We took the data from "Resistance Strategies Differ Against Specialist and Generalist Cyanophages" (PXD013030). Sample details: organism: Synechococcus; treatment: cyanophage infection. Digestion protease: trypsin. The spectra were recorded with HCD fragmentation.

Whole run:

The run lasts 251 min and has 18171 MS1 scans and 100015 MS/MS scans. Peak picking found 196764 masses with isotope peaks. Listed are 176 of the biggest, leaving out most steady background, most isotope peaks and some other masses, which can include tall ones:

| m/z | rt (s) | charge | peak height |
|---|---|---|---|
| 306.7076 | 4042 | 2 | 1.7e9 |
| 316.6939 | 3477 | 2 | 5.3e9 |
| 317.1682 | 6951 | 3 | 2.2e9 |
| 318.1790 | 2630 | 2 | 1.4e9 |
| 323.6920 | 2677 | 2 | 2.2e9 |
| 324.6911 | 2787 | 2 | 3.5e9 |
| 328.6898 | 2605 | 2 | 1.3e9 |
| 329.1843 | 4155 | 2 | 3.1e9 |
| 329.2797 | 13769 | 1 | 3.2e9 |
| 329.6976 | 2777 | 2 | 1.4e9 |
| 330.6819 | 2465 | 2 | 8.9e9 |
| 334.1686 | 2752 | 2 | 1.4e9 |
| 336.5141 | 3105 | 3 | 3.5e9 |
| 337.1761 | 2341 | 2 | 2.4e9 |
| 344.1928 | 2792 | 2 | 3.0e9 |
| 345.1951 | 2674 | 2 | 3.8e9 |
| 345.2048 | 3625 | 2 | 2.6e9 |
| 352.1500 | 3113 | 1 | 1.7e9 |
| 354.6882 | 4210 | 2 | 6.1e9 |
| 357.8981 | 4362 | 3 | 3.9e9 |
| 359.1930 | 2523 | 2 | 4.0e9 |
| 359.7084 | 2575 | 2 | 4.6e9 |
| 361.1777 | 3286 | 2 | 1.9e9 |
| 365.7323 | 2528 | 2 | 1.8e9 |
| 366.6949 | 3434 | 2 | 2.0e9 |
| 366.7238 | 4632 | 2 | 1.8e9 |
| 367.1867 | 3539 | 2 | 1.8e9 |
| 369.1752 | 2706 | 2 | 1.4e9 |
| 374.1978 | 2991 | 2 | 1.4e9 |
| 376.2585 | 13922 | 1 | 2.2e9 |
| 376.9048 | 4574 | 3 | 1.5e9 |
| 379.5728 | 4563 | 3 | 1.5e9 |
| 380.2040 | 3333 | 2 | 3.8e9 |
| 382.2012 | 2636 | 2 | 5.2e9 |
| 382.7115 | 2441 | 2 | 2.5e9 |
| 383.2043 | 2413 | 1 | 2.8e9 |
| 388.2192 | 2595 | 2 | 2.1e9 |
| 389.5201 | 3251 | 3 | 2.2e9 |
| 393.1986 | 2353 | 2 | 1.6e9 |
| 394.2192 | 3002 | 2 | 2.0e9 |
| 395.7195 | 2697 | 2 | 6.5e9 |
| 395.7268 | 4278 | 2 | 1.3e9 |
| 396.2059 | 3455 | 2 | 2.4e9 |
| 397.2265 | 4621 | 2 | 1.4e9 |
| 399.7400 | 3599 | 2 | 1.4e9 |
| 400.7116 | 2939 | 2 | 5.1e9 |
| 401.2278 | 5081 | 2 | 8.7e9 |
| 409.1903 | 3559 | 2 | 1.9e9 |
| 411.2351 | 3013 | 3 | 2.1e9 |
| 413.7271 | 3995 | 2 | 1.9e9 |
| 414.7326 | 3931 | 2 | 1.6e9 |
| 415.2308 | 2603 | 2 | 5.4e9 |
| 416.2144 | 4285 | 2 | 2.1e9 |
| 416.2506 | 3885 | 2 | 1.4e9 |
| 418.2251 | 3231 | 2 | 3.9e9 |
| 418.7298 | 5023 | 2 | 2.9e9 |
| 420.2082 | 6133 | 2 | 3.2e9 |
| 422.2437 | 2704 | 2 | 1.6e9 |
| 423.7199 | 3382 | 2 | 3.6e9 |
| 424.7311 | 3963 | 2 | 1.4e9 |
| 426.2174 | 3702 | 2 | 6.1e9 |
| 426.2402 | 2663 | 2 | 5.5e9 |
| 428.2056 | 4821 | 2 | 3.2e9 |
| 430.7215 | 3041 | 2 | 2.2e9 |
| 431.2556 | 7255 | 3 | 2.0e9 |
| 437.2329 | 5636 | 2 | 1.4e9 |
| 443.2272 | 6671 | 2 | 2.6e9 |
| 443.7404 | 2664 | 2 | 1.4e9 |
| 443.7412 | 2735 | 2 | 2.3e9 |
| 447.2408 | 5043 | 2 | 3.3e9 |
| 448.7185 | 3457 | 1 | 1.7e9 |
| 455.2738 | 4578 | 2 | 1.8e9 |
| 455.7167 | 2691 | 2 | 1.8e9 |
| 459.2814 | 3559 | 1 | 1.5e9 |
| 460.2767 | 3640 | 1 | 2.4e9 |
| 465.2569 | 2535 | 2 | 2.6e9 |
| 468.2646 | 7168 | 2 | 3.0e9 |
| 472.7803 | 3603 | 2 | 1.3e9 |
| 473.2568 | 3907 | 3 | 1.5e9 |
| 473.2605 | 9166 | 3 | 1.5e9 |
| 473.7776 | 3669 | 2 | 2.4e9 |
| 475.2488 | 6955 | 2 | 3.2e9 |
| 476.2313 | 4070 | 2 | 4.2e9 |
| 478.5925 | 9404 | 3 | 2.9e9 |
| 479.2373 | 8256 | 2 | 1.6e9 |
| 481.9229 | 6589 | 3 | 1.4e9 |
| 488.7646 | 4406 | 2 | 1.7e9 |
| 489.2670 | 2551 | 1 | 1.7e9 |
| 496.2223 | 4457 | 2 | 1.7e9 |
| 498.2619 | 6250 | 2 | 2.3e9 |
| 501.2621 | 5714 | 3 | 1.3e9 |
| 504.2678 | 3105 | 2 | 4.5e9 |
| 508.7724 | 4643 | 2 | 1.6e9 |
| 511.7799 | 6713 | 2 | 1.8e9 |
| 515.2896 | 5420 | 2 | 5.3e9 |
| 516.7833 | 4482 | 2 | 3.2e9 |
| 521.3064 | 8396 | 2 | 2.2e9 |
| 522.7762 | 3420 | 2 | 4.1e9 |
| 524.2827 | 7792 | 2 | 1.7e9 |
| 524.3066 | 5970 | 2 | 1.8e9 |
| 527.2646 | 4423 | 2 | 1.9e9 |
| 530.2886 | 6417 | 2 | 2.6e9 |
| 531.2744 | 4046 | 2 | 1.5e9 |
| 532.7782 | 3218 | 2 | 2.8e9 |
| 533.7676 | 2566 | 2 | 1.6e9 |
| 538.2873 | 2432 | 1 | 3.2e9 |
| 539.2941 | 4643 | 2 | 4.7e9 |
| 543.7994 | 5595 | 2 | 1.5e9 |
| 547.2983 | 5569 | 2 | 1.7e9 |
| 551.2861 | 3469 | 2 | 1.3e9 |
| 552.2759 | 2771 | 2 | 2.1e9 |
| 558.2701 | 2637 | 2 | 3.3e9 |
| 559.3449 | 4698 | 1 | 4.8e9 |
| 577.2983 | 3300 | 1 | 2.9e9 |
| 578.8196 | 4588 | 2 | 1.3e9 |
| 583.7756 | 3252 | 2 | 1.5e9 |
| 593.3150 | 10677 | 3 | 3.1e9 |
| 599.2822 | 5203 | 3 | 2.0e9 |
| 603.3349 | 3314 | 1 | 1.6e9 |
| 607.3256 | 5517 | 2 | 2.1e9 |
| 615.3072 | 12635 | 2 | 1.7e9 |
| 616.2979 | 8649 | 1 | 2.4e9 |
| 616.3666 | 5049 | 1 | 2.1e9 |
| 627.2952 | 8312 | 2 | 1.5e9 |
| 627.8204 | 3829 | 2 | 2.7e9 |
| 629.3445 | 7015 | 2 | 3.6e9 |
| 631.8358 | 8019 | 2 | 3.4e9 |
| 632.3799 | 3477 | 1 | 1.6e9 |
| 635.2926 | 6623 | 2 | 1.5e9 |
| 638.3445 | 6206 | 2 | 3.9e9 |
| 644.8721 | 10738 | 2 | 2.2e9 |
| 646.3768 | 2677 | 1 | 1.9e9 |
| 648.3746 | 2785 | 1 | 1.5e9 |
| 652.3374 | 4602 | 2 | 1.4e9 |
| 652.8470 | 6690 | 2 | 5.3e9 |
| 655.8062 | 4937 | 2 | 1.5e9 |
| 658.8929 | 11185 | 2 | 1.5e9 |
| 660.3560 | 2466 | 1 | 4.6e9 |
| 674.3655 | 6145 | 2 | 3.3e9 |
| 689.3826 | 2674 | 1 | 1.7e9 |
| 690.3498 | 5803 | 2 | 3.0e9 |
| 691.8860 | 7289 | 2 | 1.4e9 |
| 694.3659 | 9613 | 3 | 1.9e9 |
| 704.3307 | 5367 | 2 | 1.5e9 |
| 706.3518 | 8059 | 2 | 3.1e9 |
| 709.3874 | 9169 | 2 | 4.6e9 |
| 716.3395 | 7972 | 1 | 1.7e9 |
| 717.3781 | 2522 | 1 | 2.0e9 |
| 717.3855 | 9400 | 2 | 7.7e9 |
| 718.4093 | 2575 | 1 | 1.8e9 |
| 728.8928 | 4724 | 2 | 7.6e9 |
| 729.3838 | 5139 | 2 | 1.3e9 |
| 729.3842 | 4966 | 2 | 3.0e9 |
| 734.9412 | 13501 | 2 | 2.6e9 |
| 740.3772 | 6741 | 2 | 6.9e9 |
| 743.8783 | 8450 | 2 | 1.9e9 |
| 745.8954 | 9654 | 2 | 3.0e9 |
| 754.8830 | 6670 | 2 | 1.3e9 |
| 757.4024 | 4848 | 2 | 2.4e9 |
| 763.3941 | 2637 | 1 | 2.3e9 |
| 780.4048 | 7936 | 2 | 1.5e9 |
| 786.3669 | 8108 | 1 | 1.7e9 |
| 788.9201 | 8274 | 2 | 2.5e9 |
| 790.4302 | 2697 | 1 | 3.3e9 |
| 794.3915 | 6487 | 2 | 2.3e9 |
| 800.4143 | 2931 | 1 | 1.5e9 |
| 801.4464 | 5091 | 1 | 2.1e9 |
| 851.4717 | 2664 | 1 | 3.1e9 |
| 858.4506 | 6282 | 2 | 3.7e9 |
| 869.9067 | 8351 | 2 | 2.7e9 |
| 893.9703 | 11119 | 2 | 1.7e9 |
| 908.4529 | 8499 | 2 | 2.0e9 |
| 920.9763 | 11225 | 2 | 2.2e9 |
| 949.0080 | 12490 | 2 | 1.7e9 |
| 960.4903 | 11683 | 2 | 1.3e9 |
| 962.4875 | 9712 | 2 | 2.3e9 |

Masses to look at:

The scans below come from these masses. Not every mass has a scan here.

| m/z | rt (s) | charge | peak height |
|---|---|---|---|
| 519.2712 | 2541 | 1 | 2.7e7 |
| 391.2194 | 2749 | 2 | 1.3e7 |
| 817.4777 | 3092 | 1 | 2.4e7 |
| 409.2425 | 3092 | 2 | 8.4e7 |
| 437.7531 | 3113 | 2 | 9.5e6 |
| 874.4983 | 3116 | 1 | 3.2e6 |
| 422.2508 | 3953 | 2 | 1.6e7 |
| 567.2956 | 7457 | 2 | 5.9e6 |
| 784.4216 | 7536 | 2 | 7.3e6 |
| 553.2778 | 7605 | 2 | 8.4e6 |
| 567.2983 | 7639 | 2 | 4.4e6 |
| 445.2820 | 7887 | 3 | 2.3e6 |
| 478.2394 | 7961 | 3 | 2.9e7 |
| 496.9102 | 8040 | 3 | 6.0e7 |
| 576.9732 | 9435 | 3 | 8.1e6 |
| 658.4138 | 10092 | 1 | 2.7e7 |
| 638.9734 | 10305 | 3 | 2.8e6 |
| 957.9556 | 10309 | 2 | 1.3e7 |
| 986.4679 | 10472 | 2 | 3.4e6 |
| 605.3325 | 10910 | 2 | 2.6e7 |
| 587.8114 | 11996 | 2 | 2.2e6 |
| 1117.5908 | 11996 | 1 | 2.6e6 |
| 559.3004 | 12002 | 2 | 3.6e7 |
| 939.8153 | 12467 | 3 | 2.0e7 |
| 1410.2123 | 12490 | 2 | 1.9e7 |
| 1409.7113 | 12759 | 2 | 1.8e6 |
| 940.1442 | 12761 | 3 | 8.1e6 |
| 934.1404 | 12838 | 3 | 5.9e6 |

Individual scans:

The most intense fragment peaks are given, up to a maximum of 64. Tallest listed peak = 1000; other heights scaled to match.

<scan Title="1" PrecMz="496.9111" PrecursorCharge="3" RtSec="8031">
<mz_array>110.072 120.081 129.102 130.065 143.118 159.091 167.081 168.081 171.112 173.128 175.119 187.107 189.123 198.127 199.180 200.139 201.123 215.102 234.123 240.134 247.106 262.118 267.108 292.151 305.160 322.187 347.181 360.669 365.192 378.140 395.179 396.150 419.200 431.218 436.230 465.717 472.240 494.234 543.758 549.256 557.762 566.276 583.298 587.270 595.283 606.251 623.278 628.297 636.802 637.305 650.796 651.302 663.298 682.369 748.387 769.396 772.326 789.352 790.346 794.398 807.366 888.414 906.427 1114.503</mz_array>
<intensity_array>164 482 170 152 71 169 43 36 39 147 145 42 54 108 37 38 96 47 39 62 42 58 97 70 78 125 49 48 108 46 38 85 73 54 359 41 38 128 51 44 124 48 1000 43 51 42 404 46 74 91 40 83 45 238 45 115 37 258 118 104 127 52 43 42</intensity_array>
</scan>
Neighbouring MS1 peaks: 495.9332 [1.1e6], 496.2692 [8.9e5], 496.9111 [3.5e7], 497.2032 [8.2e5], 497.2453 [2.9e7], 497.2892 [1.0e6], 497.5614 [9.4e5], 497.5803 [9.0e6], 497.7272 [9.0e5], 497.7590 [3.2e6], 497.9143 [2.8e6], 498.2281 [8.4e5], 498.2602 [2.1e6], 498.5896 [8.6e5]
Peak annotations: 175.12: y1; 322.19: y2; 436.23: y3; 583.30: y4; 292.15: y4++; 682.37: y5; 769.40: y6; 365.19: b3; 494.23: b4; 623.28: b5; 360.67: b6++; 807.37: b7; 906.43: b8; 305.16: y2-NH3; 419.20: y3-NH3; 566.28: y4-NH3; 347.18: b3-H2O; 606.25: b5-NH3; 789.35: b7-H2O; 395.18: b7-H2O++; 888.41: b8-H2O; 200.14: a2; 595.28: a5; 187.11: internal SV; 234.12: internal FN-CO; 262.12: internal FN; 267.11: internal HE; 378.14: internal HEE-H2O; 396.15: internal HEE; 110.07: H immonium; 120.08: F immonium
Proposed sequence: NLHEEPSVFNFR, probability 99%

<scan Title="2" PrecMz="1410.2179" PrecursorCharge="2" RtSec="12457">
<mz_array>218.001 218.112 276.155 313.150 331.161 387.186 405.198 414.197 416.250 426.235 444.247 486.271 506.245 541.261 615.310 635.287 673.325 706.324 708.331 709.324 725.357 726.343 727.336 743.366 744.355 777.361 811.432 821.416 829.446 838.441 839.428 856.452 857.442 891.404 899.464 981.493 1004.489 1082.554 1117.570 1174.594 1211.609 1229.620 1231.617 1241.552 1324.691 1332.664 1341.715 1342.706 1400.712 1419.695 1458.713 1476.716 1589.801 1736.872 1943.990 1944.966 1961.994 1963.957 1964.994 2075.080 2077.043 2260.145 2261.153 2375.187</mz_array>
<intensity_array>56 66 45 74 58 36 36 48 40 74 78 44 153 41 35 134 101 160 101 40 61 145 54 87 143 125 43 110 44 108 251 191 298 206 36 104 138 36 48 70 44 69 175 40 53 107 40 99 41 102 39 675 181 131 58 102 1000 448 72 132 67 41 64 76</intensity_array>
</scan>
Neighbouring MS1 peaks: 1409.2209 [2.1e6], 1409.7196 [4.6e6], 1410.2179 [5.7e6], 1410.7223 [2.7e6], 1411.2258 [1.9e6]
Peak annotations: 276.16: y2; 405.20: y3; 506.25: y4; 635.29: y5; 706.32: y6; 777.36: y7; 891.40: y8; 1004.49: y9; 1117.57: y10; 1174.59: y11; 1231.62: y12; 1332.66: y13; 1419.70: y14; 1476.72: y15; 1589.80: y16; 1736.87: y17; 1961.99: y19; 981.49: y19++; 2075.08: y20; 2260.15: y22; 331.16: b4; 444.25: b5; 615.31: b7; 743.37: b8; 856.45: b9; 1341.72: b13; 387.19: y3-H2O; 1458.71: y15-H2O; 1944.97: y19-NH3; 313.15: b4-H2O; 426.24: b5-H2O; 541.26: b6-NH3; 725.36: b8-H2O; 726.34: b8-NH3; 838.44: b9-H2O; 839.43: b9-NH3; 1211.61: b12-NH3; 1324.69: b13-NH3; 416.25: a5; 1400.71: parent-NH3++; 486.27: internal LPQF; 1342.71: b13 isotope; 2261.15: y22 isotope
Proposed sequence: TASALNGQLPQFIGSTGGLLNAAETEEK via the M+2 peak, probability 70%; else TASALN[+0.9840]GQLPQFIGSTGGLLNAAETEEK via the M+1 peak, probability 25%
The extra dalton could be deamidation or an isotope peak.

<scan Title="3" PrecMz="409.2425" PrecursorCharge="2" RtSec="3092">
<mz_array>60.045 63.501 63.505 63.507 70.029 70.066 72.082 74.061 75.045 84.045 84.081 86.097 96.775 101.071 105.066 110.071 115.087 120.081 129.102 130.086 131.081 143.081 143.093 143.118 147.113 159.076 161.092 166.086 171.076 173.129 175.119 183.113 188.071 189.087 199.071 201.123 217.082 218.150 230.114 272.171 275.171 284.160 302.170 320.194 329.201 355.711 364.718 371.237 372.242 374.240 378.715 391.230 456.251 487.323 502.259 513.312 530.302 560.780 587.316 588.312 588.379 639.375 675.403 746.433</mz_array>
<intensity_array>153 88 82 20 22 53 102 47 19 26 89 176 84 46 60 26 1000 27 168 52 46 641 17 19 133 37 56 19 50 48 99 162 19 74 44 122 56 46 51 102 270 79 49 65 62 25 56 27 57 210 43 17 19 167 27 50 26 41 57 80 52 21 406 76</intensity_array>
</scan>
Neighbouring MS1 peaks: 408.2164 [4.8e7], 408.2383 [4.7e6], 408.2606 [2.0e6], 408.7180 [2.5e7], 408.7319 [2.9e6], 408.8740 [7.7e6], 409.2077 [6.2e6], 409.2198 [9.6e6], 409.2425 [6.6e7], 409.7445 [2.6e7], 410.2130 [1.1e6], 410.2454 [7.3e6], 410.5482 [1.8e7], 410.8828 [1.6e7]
Peak annotations: 147.11: y1; 218.15: y2; 275.17: y3; 374.24: y4; 487.32: y5; 675.40: y7; 746.43: y8; 143.08: b2; 230.11: b3; 129.10: y1-H2O; 130.09: y1-NH3; 201.12: y2-NH3; 329.20: y7-H2O++; 364.72: y8-H2O++; 115.09: a2; 131.08: internal AS-CO; 159.08: internal AS; 161.09: internal ST-CO; 171.08: internal ST-H2O; 189.09: internal ST; 284.16: internal STL-H2O; 302.17: internal STL; 60.05: S immonium; 72.08: V immonium; 74.06: T immonium; 84.08: K-NH3 immonium; 86.10: L/I immonium
Proposed sequence: AASTLVGAK, probability 99%

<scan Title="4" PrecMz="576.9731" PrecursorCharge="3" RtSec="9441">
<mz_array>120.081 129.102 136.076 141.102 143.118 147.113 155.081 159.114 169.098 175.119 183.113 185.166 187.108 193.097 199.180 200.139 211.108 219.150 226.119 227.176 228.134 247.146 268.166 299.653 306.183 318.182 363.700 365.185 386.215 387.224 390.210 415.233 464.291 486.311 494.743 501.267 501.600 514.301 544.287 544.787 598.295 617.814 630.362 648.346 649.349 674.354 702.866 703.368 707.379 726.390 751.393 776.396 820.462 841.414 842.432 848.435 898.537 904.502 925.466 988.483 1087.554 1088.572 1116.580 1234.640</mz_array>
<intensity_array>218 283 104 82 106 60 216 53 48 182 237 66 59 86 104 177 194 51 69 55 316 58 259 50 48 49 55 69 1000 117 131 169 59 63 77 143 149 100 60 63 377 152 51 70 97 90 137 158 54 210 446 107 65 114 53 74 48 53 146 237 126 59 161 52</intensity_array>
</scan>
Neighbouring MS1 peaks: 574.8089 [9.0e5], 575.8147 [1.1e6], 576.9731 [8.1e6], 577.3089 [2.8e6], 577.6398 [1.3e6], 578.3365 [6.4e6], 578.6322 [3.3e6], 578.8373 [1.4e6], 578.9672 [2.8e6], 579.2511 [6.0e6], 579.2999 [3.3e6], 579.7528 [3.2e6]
Peak annotations: 175.12: y1; 386.22: y3; 598.30: y5; 299.65: y5++; 726.39: y6; 363.70: y6++; 841.41: y7; 988.48: y8; 494.74: y8++; 1087.55: y9; 617.81: y10++; 674.35: y11++; 702.87: y12++; 751.39: y13++; 501.27: y13+++; 228.13: b2; 211.11: b2-NH3; 365.19: b4-NH3; 200.14: a2; 155.08: internal PG; 219.15: internal FV-CO; 247.15: internal FV; 268.17: internal PGL; 318.18: internal GLF; 415.23: internal PGLF; 514.30: internal PGLFV; 120.08: F immonium; 501.60: y13+++ isotope; 703.37: y12++ isotope
Proposed sequence: INPGLFVFDKPDPNR, probability 99%

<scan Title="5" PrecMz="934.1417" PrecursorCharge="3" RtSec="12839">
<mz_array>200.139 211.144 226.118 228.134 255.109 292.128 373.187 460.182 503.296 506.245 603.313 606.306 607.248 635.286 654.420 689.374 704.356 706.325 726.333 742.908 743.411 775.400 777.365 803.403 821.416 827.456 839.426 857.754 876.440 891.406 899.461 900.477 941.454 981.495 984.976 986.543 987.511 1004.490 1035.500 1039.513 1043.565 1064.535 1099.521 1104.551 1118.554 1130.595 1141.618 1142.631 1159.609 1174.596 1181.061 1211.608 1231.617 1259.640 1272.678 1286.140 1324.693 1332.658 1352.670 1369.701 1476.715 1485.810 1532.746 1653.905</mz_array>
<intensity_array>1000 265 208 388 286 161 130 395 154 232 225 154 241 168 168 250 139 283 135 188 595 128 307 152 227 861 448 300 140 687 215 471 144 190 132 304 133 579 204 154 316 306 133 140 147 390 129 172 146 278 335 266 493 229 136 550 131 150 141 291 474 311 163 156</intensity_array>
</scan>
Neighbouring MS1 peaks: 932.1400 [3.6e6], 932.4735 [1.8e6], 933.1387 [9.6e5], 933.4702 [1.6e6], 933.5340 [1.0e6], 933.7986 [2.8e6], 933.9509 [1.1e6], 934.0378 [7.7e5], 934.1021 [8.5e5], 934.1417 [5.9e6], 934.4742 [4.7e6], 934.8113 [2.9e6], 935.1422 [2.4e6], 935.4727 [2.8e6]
Peak annotations: 506.25: y4; 635.29: y5; 706.33: y6; 777.37: y7; 891.41: y8; 1004.49: y9; 1174.60: y11; 1231.62: y12; 1332.66: y13; 1476.72: y15; 981.50: y19++; 726.33: b8; 839.43: b9; 1064.54: b11; 1211.61: b12; 1324.69: b13; 821.42: b9-H2O; 228.13: internal GGL; 373.19: internal PQF
Proposed sequence: TASALN[-17.0265]GQLPQFIGSTGGLLNAAETEEK, probability 60%; else TASALNGQ[-17.0265]LPQFIGSTGGLLNAAETEEK, probability 5%; else anything else, probability 35%
Positional isomers that this scan does not fully resolve.

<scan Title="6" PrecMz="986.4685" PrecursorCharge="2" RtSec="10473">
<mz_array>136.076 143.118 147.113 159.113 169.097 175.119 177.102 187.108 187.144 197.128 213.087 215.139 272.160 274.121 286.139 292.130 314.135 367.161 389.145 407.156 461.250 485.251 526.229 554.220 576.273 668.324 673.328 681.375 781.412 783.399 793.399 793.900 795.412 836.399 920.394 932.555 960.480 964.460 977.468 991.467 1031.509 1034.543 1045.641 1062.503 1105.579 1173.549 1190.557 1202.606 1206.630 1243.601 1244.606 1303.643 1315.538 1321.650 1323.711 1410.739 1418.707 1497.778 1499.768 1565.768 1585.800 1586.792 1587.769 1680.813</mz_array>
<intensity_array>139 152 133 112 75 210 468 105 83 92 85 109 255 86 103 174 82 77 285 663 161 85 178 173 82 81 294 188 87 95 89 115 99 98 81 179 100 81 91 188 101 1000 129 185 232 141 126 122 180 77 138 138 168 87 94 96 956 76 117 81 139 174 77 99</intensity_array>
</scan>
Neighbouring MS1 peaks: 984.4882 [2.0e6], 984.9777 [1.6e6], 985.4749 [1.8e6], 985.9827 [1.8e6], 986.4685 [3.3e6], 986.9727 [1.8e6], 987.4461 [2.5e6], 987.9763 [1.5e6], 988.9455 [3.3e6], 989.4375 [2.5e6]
Peak annotations: 175.12: y1; 485.25: y3; 681.38: y5; 795.41: y6; 1034.54: y9; 1105.58: y10; 1206.63: y11; 1321.65: y12; 1418.71: y13; 1565.77: y14; 783.40: y14++; 1680.81: y15; 292.13: b2; 407.16: b3; 554.22: b4; 1303.64: y12-H2O; 274.12: b2-H2O; 389.15: b3-H2O; 177.10: a1; 526.23: a4; 977.47: parent-H2O++; 169.10: internal AP; 197.13: internal PV; 213.09: internal PD; 314.14: internal PDT; 136.08: Y immonium
Proposed sequence: [+57.0215]-FSDFPDTAPAANPVFYR, probability 65%; else anything else, probability 35%

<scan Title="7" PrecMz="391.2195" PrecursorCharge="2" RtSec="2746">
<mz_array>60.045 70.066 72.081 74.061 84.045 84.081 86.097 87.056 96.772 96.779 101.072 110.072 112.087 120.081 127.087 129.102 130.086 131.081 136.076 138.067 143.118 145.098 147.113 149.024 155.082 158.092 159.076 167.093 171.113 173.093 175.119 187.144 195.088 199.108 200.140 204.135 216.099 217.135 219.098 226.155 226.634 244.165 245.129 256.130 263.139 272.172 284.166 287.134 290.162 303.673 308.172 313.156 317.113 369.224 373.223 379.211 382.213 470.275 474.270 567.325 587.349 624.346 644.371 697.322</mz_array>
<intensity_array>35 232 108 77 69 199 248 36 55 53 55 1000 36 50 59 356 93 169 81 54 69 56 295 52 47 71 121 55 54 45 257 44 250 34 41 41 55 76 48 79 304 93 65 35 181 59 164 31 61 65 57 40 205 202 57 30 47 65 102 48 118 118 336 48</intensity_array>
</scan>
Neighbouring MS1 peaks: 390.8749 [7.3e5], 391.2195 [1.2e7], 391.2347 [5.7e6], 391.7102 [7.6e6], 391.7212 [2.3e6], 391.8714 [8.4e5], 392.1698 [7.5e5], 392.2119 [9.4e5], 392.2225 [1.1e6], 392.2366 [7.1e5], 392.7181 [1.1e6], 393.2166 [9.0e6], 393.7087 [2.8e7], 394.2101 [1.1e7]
Peak annotations: 175.12: y1; 474.27: y4; 587.35: y5; 644.37: y6; 195.09: b2; 308.17: b3; 379.21: b4; 158.09: y1-NH3; 287.13: y2-NH3; 290.16: b3-H2O; 167.09: a2; 382.21: parent-H2O++; 72.08: V immonium; 84.05: E-H2O immonium; 86.10: L/I immonium; 110.07: H immonium; 112.09: R-NH3 immonium
Proposed sequence: HGIAVER, probability 99%

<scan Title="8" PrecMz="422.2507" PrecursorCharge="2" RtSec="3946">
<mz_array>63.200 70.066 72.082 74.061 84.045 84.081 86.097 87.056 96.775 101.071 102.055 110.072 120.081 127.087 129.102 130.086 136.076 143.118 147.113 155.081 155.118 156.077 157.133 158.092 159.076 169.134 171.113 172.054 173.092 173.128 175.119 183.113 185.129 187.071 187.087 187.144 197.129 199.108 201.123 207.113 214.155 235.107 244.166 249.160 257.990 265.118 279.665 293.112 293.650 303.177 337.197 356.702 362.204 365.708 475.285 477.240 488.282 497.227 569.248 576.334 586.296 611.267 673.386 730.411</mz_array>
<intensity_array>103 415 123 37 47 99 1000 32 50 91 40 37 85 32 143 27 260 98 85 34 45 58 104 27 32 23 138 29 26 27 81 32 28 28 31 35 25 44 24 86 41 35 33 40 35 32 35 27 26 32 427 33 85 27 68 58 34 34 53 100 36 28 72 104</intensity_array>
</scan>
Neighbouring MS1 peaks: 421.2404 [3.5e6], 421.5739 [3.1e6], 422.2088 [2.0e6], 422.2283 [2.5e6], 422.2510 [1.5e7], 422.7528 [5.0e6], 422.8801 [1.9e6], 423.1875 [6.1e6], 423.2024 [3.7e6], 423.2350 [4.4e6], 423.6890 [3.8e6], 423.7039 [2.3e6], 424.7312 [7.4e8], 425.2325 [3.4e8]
Peak annotations: 147.11: y1; 362.20: y3; 475.29: y4; 576.33: y5; 673.39: y6; 337.20: y6++; 730.41: y7; 365.71: y7++; 171.11: b2; 129.10: y1-H2O; 130.09: y1-NH3; 279.67: y5-H2O++; 356.70: y7-H2O++; 143.12: a2; 127.09: internal GP-CO; 155.08: internal GP; 173.13: internal IS-CO; 183.11: internal IS-H2O; 199.11: internal PT; 201.12: internal IS; 70.07: P immonium; 74.06: T immonium; 84.05: Q-NH3 immonium; 84.08: K-NH3 immonium; 86.10: L/I immonium; 101.07: Q immonium
Proposed sequence: LGPTISQK, probability 99%

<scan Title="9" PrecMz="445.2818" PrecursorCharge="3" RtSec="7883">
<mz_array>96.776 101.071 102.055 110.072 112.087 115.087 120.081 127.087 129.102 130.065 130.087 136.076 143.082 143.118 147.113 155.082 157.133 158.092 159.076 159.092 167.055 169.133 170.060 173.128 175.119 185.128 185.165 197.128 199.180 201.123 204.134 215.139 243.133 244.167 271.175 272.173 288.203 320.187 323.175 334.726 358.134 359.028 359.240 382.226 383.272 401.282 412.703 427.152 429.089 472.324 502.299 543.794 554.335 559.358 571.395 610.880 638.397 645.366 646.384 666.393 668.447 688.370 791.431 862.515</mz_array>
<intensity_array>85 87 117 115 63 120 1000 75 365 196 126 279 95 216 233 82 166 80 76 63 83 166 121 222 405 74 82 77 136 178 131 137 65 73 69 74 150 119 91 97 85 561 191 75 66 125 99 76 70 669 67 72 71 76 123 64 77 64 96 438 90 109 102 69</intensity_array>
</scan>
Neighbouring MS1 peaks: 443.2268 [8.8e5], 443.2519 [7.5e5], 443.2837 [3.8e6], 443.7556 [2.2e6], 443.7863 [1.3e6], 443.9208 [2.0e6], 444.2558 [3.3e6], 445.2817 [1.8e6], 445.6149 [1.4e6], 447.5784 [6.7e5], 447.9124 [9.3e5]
Peak annotations: 175.12: y1; 288.20: y2; 359.24: y3; 472.32: y4; 571.40: y5; 668.45: y6; 334.73: y6++; 554.34: y10++; 610.88: y11++; 383.27: b3; 666.39: b6; 382.23: b7++; 862.52: b8; 158.09: y1-NH3; 271.18: y2-NH3; 199.18: a2; 638.40: a6; 102.06: E immonium; 112.09: R-NH3 immonium
Proposed sequence: LIRPGEPVLALR, probability 99%

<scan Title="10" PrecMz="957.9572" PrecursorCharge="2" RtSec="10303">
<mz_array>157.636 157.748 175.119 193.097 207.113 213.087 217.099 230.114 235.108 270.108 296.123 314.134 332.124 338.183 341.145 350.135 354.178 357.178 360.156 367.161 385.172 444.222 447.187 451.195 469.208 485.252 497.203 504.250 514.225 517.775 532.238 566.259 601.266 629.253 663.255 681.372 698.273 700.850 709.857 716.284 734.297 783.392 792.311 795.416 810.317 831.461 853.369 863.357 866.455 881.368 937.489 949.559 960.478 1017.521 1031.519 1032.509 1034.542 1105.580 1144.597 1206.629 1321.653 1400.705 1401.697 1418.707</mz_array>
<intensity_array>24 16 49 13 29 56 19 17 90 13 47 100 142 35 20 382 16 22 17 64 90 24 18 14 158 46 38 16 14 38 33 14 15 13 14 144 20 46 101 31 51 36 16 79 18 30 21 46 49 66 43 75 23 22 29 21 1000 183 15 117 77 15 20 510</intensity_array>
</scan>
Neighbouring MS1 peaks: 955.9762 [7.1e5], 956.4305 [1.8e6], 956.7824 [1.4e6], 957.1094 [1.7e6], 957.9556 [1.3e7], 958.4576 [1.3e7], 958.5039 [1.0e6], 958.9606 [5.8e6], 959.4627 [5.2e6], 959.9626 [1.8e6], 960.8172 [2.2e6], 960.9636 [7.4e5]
Peak annotations: 175.12: y1; 338.18: y2; 485.25: y3; 681.37: y5; 795.42: y6; 866.46: y7; 937.49: y8; 1034.54: y9; 517.78: y9++; 1105.58: y10; 1206.63: y11; 1321.65: y12; 1418.71: y13; 709.86: y13++; 783.39: y14++; 235.11: b2; 350.14: b3; 497.20: b4; 881.37: b8; 1017.52: y9-NH3; 1400.71: y13-H2O; 700.85: y13-H2O++; 217.10: b2-H2O; 332.12: b3-H2O; 863.36: b8-H2O; 207.11: a2; 469.21: a4; 853.37: a8; 213.09: internal PD; 296.12: internal PDT-H2O; 314.13: internal PDT; 354.18: internal PAAN; 360.16: internal DFP; 385.17: internal PDTA; 447.19: internal SDFP; 1401.70: y13-H2O isotope
Proposed sequence: FSDFPDTAPAANPVFYR, probability 99%

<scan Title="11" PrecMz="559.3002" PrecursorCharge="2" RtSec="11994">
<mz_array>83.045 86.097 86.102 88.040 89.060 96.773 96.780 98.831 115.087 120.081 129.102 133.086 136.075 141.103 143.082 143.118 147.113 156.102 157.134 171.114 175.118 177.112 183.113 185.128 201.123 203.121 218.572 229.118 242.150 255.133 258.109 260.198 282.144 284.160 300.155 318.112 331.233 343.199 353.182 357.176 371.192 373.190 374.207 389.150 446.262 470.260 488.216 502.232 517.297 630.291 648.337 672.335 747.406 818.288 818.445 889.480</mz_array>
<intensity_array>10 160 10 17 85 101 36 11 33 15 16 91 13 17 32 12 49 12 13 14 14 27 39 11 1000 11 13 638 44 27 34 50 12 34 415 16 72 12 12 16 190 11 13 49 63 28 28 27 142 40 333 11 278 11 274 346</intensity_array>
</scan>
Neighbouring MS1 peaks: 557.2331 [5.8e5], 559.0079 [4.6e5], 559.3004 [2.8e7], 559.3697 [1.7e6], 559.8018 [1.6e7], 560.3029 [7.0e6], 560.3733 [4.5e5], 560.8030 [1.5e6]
Peak annotations: 147.11: y1; 260.20: y2; 331.23: y3; 446.26: y4; 517.30: y5; 648.34: y6; 747.41: y7; 374.21: y7++; 818.45: y8; 889.48: y9; 229.12: b2; 300.16: b3; 371.19: b4; 470.26: b5; 672.34: b7; 129.10: y1-H2O; 282.14: b3-H2O; 353.18: b4-H2O; 88.04: a1; 201.12: a2; 343.20: a4; 115.09: internal AA-CO; 143.08: internal AA; 143.12: internal AV-CO; 157.13: internal LA-CO; 171.11: internal AV; 185.13: internal LA; 242.15: internal AAV; 258.11: internal ADA; 318.11: internal MAD; 373.19: internal AAVM; 389.15: internal MADA; 86.10: L/I immonium
Proposed sequence: DLAAVMADALK, probability 99%

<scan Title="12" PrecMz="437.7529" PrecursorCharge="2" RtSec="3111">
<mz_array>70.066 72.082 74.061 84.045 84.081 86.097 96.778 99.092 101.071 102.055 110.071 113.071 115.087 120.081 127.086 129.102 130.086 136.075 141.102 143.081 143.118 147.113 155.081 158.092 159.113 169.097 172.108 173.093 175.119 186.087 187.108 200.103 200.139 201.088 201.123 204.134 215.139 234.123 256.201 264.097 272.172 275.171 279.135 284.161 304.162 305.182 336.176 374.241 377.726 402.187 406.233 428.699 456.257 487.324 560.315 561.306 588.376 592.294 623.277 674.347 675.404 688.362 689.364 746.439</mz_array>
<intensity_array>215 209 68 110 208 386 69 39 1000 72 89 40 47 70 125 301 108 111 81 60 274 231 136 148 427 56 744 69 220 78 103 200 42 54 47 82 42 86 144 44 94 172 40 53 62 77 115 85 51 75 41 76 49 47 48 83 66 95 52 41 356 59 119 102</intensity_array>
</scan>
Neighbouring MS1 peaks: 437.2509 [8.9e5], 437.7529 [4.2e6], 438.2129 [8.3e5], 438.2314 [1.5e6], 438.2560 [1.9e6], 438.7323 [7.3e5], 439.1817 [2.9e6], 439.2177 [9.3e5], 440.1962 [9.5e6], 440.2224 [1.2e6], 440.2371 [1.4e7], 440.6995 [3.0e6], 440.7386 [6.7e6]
Relative to scan 3, this peptide measures about 57.02 Da heavier. Shared peaks include scan 3's y1, y3, y4, y5, y7 and y8. Shifted by that mass: scan 3's b2 to 200.10.
Peak annotations: 147.11: y1; 275.17: y3; 374.24: y4; 487.32: y5; 588.38: y6; 675.40: y7; 746.44: y8; 200.10: b2; 129.10: y1-H2O; 130.09: y1-NH3; 200.14: y2-H2O; 201.12: y2-NH3; 101.07: a1; 172.11: a2; 215.14: internal TL; 72.08: V immonium; 74.06: T immonium; 84.08: K-NH3 immonium; 86.10: L/I immonium
Proposed sequence: [+57.0215]-AASTLVGAK, probability 85%; else anything else, probability 15%

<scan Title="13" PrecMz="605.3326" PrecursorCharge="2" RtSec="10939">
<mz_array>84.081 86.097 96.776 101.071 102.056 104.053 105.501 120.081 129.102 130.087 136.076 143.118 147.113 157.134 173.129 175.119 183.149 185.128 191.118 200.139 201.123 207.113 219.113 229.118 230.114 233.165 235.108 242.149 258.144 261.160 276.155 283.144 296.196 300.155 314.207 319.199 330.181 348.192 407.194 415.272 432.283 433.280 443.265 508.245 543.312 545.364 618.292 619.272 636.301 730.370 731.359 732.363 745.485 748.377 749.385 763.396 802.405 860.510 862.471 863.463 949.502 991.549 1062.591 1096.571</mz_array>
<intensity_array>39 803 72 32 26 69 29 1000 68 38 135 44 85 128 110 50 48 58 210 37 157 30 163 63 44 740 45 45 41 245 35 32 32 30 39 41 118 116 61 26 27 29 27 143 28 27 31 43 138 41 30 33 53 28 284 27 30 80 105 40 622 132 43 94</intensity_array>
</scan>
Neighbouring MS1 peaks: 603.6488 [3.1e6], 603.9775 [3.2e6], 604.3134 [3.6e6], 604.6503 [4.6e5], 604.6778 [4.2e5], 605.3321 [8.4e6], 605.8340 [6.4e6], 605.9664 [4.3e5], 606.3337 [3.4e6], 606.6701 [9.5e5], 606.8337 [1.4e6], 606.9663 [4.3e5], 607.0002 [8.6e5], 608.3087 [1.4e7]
Peak annotations: 147.11: y1; 276.16: y2; 407.19: y3; 508.25: y4; 636.30: y5; 749.39: y6; 862.47: y7; 949.50: y8; 1096.57: y9; 261.16: b2; 348.19: b3; 129.10: y1-H2O; 130.09: y1-NH3; 258.14: y2-H2O; 618.29: y5-H2O; 619.27: y5-NH3; 732.36: y6-NH3; 330.18: b3-H2O; 443.27: b4-H2O; 233.17: a2; 173.13: internal SL-CO; 201.12: internal SL; 207.11: internal FS-CO; 230.11: internal QT; 235.11: internal FS; 242.15: internal LQ; 296.20: internal SLL-H2O; 314.21: internal SLL; 84.08: K-NH3 immonium; 86.10: L/I immonium; 101.07: Q immonium; 102.06: E immonium; 104.05: M immonium; 120.08: F immonium
Proposed sequence: LFSLLQTMEK, probability 99%

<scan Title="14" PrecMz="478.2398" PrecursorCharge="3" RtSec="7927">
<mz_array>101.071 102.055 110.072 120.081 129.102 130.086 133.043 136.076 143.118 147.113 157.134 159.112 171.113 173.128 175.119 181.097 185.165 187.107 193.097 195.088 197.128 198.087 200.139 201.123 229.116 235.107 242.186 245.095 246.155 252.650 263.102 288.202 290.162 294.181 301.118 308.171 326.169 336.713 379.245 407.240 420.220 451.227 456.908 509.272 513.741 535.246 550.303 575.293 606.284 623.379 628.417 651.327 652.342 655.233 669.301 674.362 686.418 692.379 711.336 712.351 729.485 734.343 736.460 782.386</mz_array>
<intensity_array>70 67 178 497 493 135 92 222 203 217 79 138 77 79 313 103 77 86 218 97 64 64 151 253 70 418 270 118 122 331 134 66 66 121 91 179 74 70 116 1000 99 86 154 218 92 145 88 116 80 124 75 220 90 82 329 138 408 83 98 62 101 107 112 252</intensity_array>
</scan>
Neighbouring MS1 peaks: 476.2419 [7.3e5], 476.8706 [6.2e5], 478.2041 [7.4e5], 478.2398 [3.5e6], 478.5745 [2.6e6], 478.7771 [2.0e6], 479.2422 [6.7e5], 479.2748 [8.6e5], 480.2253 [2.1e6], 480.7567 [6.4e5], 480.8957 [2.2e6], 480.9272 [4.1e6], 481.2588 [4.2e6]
Peak annotations: 147.11: y1; 294.18: y2; 509.27: y5; 669.30: y6; 782.39: y7; 513.74: y9++; 195.09: b2; 308.17: b3; 407.24: b4; 252.65: b5++; 651.33: b6; 326.17: b6++; 129.10: y1-H2O; 130.09: y1-NH3; 290.16: b3-H2O; 379.25: a4; 456.91: parent-CH4SO+++; 110.07: H immonium; 120.08: F immonium; 133.04: C(cam) immonium
Proposed sequence: HGLVPM[+15.9949]LC[+57.0215]GSAFK, probability 99%

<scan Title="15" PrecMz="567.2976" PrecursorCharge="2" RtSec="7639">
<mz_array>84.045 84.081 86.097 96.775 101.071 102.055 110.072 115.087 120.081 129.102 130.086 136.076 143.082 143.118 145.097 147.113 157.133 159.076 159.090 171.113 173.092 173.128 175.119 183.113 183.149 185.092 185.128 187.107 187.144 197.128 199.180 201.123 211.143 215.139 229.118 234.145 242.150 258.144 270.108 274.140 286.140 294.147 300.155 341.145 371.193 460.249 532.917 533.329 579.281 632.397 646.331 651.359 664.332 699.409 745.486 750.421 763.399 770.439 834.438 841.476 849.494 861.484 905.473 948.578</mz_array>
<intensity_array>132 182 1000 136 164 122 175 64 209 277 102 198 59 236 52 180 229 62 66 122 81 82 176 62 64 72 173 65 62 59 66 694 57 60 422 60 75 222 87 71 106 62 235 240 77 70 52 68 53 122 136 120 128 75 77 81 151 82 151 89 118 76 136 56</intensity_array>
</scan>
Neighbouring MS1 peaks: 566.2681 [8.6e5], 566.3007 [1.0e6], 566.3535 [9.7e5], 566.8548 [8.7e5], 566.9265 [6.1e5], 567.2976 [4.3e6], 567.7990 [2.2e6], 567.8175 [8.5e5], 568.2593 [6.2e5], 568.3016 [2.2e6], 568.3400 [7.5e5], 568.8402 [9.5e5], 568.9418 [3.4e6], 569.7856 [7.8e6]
Relative to scan 11, the neutral mass is about 15.99 Da heavier. Shared peaks include that scan's b2, b3, b4 and y1. Shifted by that mass: that scan's y6 to 664.33, y7 to 763.40, y8 to 834.44, y9 to 905.47.
Peak annotations: 147.11: y1; 664.33: y6; 763.40: y7; 834.44: y8; 905.47: y9; 229.12: b2; 300.16: b3; 371.19: b4; 129.10: y1-H2O; 130.09: y1-NH3; 770.44: y8-CH4SO; 841.48: y9-CH4SO; 201.12: a2; 242.15: internal AAV; 84.08: K-NH3 immonium; 86.10: L/I immonium
Proposed sequence: DLAAVM[+15.9949]ADALK, probability 99%

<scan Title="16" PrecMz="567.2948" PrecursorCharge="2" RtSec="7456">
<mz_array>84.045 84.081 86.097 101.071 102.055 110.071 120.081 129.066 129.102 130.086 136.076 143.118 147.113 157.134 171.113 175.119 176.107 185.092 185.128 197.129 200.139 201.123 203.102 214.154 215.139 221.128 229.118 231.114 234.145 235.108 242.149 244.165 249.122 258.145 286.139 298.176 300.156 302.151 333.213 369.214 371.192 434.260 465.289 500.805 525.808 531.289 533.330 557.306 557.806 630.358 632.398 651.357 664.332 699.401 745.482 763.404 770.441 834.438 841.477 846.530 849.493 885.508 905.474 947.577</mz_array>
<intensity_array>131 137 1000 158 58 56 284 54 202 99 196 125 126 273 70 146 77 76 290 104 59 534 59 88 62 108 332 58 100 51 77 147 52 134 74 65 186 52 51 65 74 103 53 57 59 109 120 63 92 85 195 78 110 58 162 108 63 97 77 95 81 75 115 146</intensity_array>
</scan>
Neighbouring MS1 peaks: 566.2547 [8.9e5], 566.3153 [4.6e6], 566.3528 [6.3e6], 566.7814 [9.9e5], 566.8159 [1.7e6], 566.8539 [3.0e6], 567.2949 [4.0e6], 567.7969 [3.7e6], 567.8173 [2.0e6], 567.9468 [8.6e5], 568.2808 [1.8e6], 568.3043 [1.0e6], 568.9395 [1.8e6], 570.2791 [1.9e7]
Same precursor as scan 15, but 3 min earlier. The peaks in common include scan 15's b2, b3, b4, y1, y6, y7, y8 and y9.
Peak annotations: 147.11: y1; 664.33: y6; 763.40: y7; 834.44: y8; 905.47: y9; 229.12: b2; 300.16: b3; 371.19: b4; 129.10: y1-H2O; 130.09: y1-NH3; 699.40: y7-CH4SO; 770.44: y8-CH4SO; 841.48: y9-CH4SO; 201.12: a2; 242.15: internal AAV; 84.08: K-NH3 immonium; 86.10: L/I immonium
Proposed sequence: DLAAVM[+15.9949]ADALK, probability 95%
Probable co-eluting peptide: LATTLVVTVSK/2 at m/z 566.35, with 185.13: b2; 234.15: y2; 333.21: y3; 434.26: y4; 533.33: y5; 632.40: y6; 745.48: y7; 846.53: y8; 947.58: y9

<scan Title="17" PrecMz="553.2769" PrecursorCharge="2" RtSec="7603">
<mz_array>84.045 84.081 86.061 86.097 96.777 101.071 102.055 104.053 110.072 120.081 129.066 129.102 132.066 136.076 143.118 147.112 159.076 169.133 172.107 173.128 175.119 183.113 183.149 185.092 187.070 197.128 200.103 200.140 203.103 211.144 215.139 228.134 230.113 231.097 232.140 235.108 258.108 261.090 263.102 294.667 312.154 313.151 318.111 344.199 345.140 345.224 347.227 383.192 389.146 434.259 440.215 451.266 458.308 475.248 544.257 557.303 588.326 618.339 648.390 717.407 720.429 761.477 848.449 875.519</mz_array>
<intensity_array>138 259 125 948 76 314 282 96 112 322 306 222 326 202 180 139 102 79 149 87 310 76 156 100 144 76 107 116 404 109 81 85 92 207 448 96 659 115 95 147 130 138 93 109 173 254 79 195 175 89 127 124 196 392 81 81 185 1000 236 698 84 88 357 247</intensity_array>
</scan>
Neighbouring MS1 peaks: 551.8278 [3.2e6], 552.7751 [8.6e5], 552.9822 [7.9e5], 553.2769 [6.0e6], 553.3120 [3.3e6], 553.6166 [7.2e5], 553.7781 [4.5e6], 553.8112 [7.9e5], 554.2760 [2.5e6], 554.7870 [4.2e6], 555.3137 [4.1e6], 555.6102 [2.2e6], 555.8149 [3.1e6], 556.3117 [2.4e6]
Peak annotations: 175.12: y1; 232.14: y2; 345.22: y3; 458.31: y4; 618.34: y5; 717.41: y6; 848.45: y7; 129.07: b2; 258.11: b3; 389.15: b4; 101.07: a2; 230.11: a3; 159.08: internal GE-CO; 187.07: internal GE; 261.09: internal EM; 318.11: internal GEM; 84.05: E-H2O immonium; 86.10: L/I immonium; 102.06: E immonium; 104.05: M immonium
Proposed sequence: AGEMVC[+57.0215]LIGR, probability 99%

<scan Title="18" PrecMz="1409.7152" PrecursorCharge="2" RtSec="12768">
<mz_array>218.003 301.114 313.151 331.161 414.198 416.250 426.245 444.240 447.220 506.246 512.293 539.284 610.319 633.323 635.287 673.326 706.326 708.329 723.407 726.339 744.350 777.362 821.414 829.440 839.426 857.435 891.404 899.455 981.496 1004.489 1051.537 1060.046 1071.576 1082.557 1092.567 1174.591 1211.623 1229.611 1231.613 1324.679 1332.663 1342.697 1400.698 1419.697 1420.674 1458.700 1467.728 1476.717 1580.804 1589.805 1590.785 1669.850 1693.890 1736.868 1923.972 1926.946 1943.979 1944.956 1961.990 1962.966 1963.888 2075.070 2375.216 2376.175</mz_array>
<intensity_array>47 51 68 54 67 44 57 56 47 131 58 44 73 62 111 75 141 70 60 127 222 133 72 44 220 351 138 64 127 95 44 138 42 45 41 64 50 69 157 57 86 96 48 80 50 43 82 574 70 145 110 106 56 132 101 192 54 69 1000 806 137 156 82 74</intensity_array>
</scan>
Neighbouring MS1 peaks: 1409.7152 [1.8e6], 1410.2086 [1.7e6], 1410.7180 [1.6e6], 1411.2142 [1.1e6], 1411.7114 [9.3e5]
Peak annotations: 506.25: y4; 635.29: y5; 706.33: y6; 777.36: y7; 891.40: y8; 1004.49: y9; 1174.59: y11; 1231.61: y12; 1332.66: y13; 1419.70: y14; 1476.72: y15; 1589.81: y16; 1736.87: y17; 1961.99: y19; 981.50: y19++; 2075.07: y20; 331.16: b4; 444.24: b5; 744.35: b8; 857.44: b9; 1082.56: b11; 1229.61: b12; 1342.70: b13; 1458.70: y15-H2O; 1943.98: y19-H2O; 1944.96: y19-NH3; 313.15: b4-H2O; 726.34: b8-H2O; 839.43: b9-H2O; 1324.68: b13-H2O; 416.25: a5; 829.44: a9; 1400.70: parent-H2O++; 301.11: internal N[+0.9840]GQ; 414.20: internal LN[+0.9840]GQ
Proposed sequence: TASALN[+0.9840]GQLPQFIGSTGGLLNAAETEEK, probability 90%

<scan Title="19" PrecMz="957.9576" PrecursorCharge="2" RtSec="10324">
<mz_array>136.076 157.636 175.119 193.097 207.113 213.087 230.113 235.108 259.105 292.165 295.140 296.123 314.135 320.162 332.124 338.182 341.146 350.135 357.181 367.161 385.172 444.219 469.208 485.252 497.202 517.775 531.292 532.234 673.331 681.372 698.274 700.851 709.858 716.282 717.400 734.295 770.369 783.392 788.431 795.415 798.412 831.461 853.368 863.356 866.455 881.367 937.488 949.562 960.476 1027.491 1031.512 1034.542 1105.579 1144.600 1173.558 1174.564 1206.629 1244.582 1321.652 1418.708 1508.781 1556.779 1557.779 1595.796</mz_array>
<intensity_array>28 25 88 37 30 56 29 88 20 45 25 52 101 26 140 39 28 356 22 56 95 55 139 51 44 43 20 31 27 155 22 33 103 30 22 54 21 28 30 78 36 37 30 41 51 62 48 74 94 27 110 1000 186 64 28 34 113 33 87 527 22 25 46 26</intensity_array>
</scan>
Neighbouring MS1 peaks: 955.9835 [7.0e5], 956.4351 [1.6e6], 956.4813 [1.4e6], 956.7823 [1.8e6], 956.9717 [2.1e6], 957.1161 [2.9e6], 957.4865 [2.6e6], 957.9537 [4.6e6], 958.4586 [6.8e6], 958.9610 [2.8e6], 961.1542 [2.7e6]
Same precursor as scan 10 and at about the same time. Recurring here: that scan's y9, y9++, y10, y11, y12, y13, y13++ and y14++.
Peak annotations: 175.12: y1; 338.18: y2; 485.25: y3; 681.37: y5; 795.42: y6; 866.46: y7; 937.49: y8; 1034.54: y9; 517.78: y9++; 1105.58: y10; 1206.63: y11; 1321.65: y12; 1418.71: y13; 709.86: y13++; 783.39: y14++; 235.11: b2; 350.14: b3; 497.20: b4; 881.37: b8; 700.85: y13-H2O++; 332.12: b3-H2O; 863.36: b8-H2O; 207.11: a2; 469.21: a4; 853.37: a8; 213.09: internal PD; 296.12: internal PDT-H2O; 314.14: internal PDT; 385.17: internal PDTA; 136.08: Y immonium
Proposed sequence: FSDFPDTAPAANPVFYR, probability 99%

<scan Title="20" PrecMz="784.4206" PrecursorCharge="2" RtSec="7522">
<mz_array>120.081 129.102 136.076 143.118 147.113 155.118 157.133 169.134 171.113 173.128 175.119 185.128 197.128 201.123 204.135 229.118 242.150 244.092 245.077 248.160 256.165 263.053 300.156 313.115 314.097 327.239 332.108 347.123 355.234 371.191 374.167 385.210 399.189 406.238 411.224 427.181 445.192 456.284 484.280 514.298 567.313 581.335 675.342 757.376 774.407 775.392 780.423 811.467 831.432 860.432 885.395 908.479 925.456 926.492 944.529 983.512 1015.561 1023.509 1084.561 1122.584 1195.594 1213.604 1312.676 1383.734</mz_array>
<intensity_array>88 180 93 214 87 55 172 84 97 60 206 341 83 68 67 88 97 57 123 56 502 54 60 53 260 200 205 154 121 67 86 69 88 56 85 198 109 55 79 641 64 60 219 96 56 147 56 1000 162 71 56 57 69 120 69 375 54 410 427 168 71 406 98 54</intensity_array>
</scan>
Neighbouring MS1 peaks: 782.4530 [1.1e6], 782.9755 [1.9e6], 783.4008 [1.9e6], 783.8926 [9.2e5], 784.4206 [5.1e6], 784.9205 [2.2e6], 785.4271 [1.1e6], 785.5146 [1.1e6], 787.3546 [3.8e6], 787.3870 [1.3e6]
Peak annotations: 175.12: y1; 514.30: y4; 811.47: y7; 406.24: y7++; 926.49: y8; 983.51: y9; 1084.56: y10; 1213.60: y11; 1312.68: y12; 185.13: b2; 256.17: b3; 355.23: b4; 484.28: b5; 757.38: b8; 908.48: y8-H2O; 1195.59: y11-H2O; 567.31: b6-H2O; 157.13: a2; 327.24: a4; 456.28: a5; 143.12: internal AV-CO; 169.13: internal VP-CO; 171.11: internal AV; 173.13: internal TV-CO; 197.13: internal VP; 201.12: internal TV; 229.12: internal VE; 242.15: internal AAV; 300.16: internal AVE; 371.19: internal AAVE
Proposed sequence: LAAVETGDPTVPLER, probability 99%

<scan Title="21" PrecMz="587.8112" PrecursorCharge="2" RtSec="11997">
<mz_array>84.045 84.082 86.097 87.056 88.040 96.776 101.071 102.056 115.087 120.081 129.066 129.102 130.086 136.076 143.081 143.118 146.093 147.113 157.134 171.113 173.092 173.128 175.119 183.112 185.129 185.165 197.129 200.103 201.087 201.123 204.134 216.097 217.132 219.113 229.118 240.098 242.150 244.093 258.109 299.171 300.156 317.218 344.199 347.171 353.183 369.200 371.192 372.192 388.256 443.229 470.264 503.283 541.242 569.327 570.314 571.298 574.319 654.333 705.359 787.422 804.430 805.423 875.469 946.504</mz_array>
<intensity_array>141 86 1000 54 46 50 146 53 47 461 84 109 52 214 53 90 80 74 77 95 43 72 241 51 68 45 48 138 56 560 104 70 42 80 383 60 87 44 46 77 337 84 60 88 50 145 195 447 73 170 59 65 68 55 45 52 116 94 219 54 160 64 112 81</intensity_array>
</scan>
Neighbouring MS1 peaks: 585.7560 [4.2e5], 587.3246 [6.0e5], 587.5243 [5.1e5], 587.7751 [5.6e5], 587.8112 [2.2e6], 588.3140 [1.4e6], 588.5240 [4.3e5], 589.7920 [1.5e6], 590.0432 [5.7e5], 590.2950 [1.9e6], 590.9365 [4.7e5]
Peak annotations: -
Proposed sequence: no confident match

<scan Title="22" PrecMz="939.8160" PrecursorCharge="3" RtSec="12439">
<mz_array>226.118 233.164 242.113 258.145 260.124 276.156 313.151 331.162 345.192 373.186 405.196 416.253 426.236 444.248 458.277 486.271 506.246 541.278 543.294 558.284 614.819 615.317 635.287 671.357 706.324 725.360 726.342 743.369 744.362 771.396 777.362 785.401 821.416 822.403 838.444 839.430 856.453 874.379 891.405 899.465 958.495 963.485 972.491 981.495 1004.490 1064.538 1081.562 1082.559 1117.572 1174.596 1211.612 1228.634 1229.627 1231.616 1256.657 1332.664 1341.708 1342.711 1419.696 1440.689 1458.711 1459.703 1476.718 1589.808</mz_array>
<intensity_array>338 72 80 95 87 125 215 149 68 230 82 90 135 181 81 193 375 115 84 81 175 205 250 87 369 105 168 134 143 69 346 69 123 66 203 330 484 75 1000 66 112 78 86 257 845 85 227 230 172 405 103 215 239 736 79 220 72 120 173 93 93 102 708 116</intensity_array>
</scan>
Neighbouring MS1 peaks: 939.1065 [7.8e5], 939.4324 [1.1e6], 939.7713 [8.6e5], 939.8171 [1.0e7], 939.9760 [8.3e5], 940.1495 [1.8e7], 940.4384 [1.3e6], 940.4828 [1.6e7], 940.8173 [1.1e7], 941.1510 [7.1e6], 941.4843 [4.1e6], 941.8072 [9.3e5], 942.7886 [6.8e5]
Relative to scan 18, the neutral mass is about 0.99 Da lighter. The peaks in common include scan 18's y9, y11, y12, y13, y14, y15, y16 and y19++. Moved by the same mass: scan 18's b8 to 743.37, b9 to 856.45, b11 to 1081.56, b12 to 1228.63, b13 to 1341.71.
Peak annotations: 276.16: y2; 405.20: y3; 506.25: y4; 635.29: y5; 706.32: y6; 777.36: y7; 891.41: y8; 1004.49: y9; 1117.57: y10; 1174.60: y11; 1231.62: y12; 1332.66: y13; 1419.70: y14; 1476.72: y15; 1589.81: y16; 981.50: y19++; 260.12: b3; 331.16: b4; 444.25: b5; 558.28: b6; 743.37: b8; 856.45: b9; 1081.56: b11; 1228.63: b12; 1341.71: b13; 258.15: y2-H2O; 874.38: y8-NH3; 1458.71: y15-H2O; 1459.70: y15-NH3; 972.49: y19-H2O++; 242.11: b3-H2O; 313.15: b4-H2O; 426.24: b5-H2O; 725.36: b8-H2O; 726.34: b8-NH3; 838.44: b9-H2O; 839.43: b9-NH3; 1064.54: b11-NH3; 1211.61: b12-NH3; 416.25: a5; 226.12: internal PQ; 373.19: internal PQF; 486.27: internal LPQF; 543.29: internal PQFIG; 1082.56: b11 isotope; 1229.63: b12 isotope
Proposed sequence: TASALNGQLPQFIGSTGGLLNAAETEEK, probability 99%

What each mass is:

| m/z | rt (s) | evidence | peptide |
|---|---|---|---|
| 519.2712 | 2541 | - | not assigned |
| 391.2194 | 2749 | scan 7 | HGIAVER |
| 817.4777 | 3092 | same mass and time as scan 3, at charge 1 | AASTLVGAK |
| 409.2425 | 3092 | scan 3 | AASTLVGAK |
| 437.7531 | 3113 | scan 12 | [+57.0215]-AASTLVGAK |
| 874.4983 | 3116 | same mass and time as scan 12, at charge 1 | [+57.0215]-AASTLVGAK |
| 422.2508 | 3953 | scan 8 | LGPTISQK |
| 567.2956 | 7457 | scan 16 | DLAAVM[+15.9949]ADALK |
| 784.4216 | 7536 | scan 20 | LAAVETGDPTVPLER |
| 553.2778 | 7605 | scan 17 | AGEMVC[+57.0215]LIGR |
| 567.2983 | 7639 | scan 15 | DLAAVM[+15.9949]ADALK |
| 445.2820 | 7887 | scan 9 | LIRPGEPVLALR |
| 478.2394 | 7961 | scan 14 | HGLVPM[+15.9949]LC[+57.0215]GSAFK |
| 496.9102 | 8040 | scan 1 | NLHEEPSVFNFR |
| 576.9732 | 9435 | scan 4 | INPGLFVFDKPDPNR |
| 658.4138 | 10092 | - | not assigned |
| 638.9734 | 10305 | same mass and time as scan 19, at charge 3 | FSDFPDTAPAANPVFYR |
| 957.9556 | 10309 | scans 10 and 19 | FSDFPDTAPAANPVFYR |
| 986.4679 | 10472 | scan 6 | [+57.0215]-FSDFPDTAPAANPVFYR (uncertain) |
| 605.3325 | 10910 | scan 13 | LFSLLQTMEK |
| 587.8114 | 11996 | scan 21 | not assigned |
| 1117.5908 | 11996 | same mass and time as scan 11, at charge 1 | DLAAVMADALK |
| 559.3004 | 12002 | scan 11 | DLAAVMADALK |
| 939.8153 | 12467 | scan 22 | TASALNGQLPQFIGSTGGLLNAAETEEK |
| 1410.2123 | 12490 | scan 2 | TASALNGQLPQFIGSTGGLLNAAETEEK via the M+2 peak (uncertain) |
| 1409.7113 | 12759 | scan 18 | TASALN[+0.9840]GQLPQFIGSTGGLLNAAETEEK |
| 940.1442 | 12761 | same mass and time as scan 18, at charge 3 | TASALN[+0.9840]GQLPQFIGSTGGLLNAAETEEK |
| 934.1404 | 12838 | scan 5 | TASALN[-17.0265]GQLPQFIGSTGGLLNAAETEEK (uncertain) |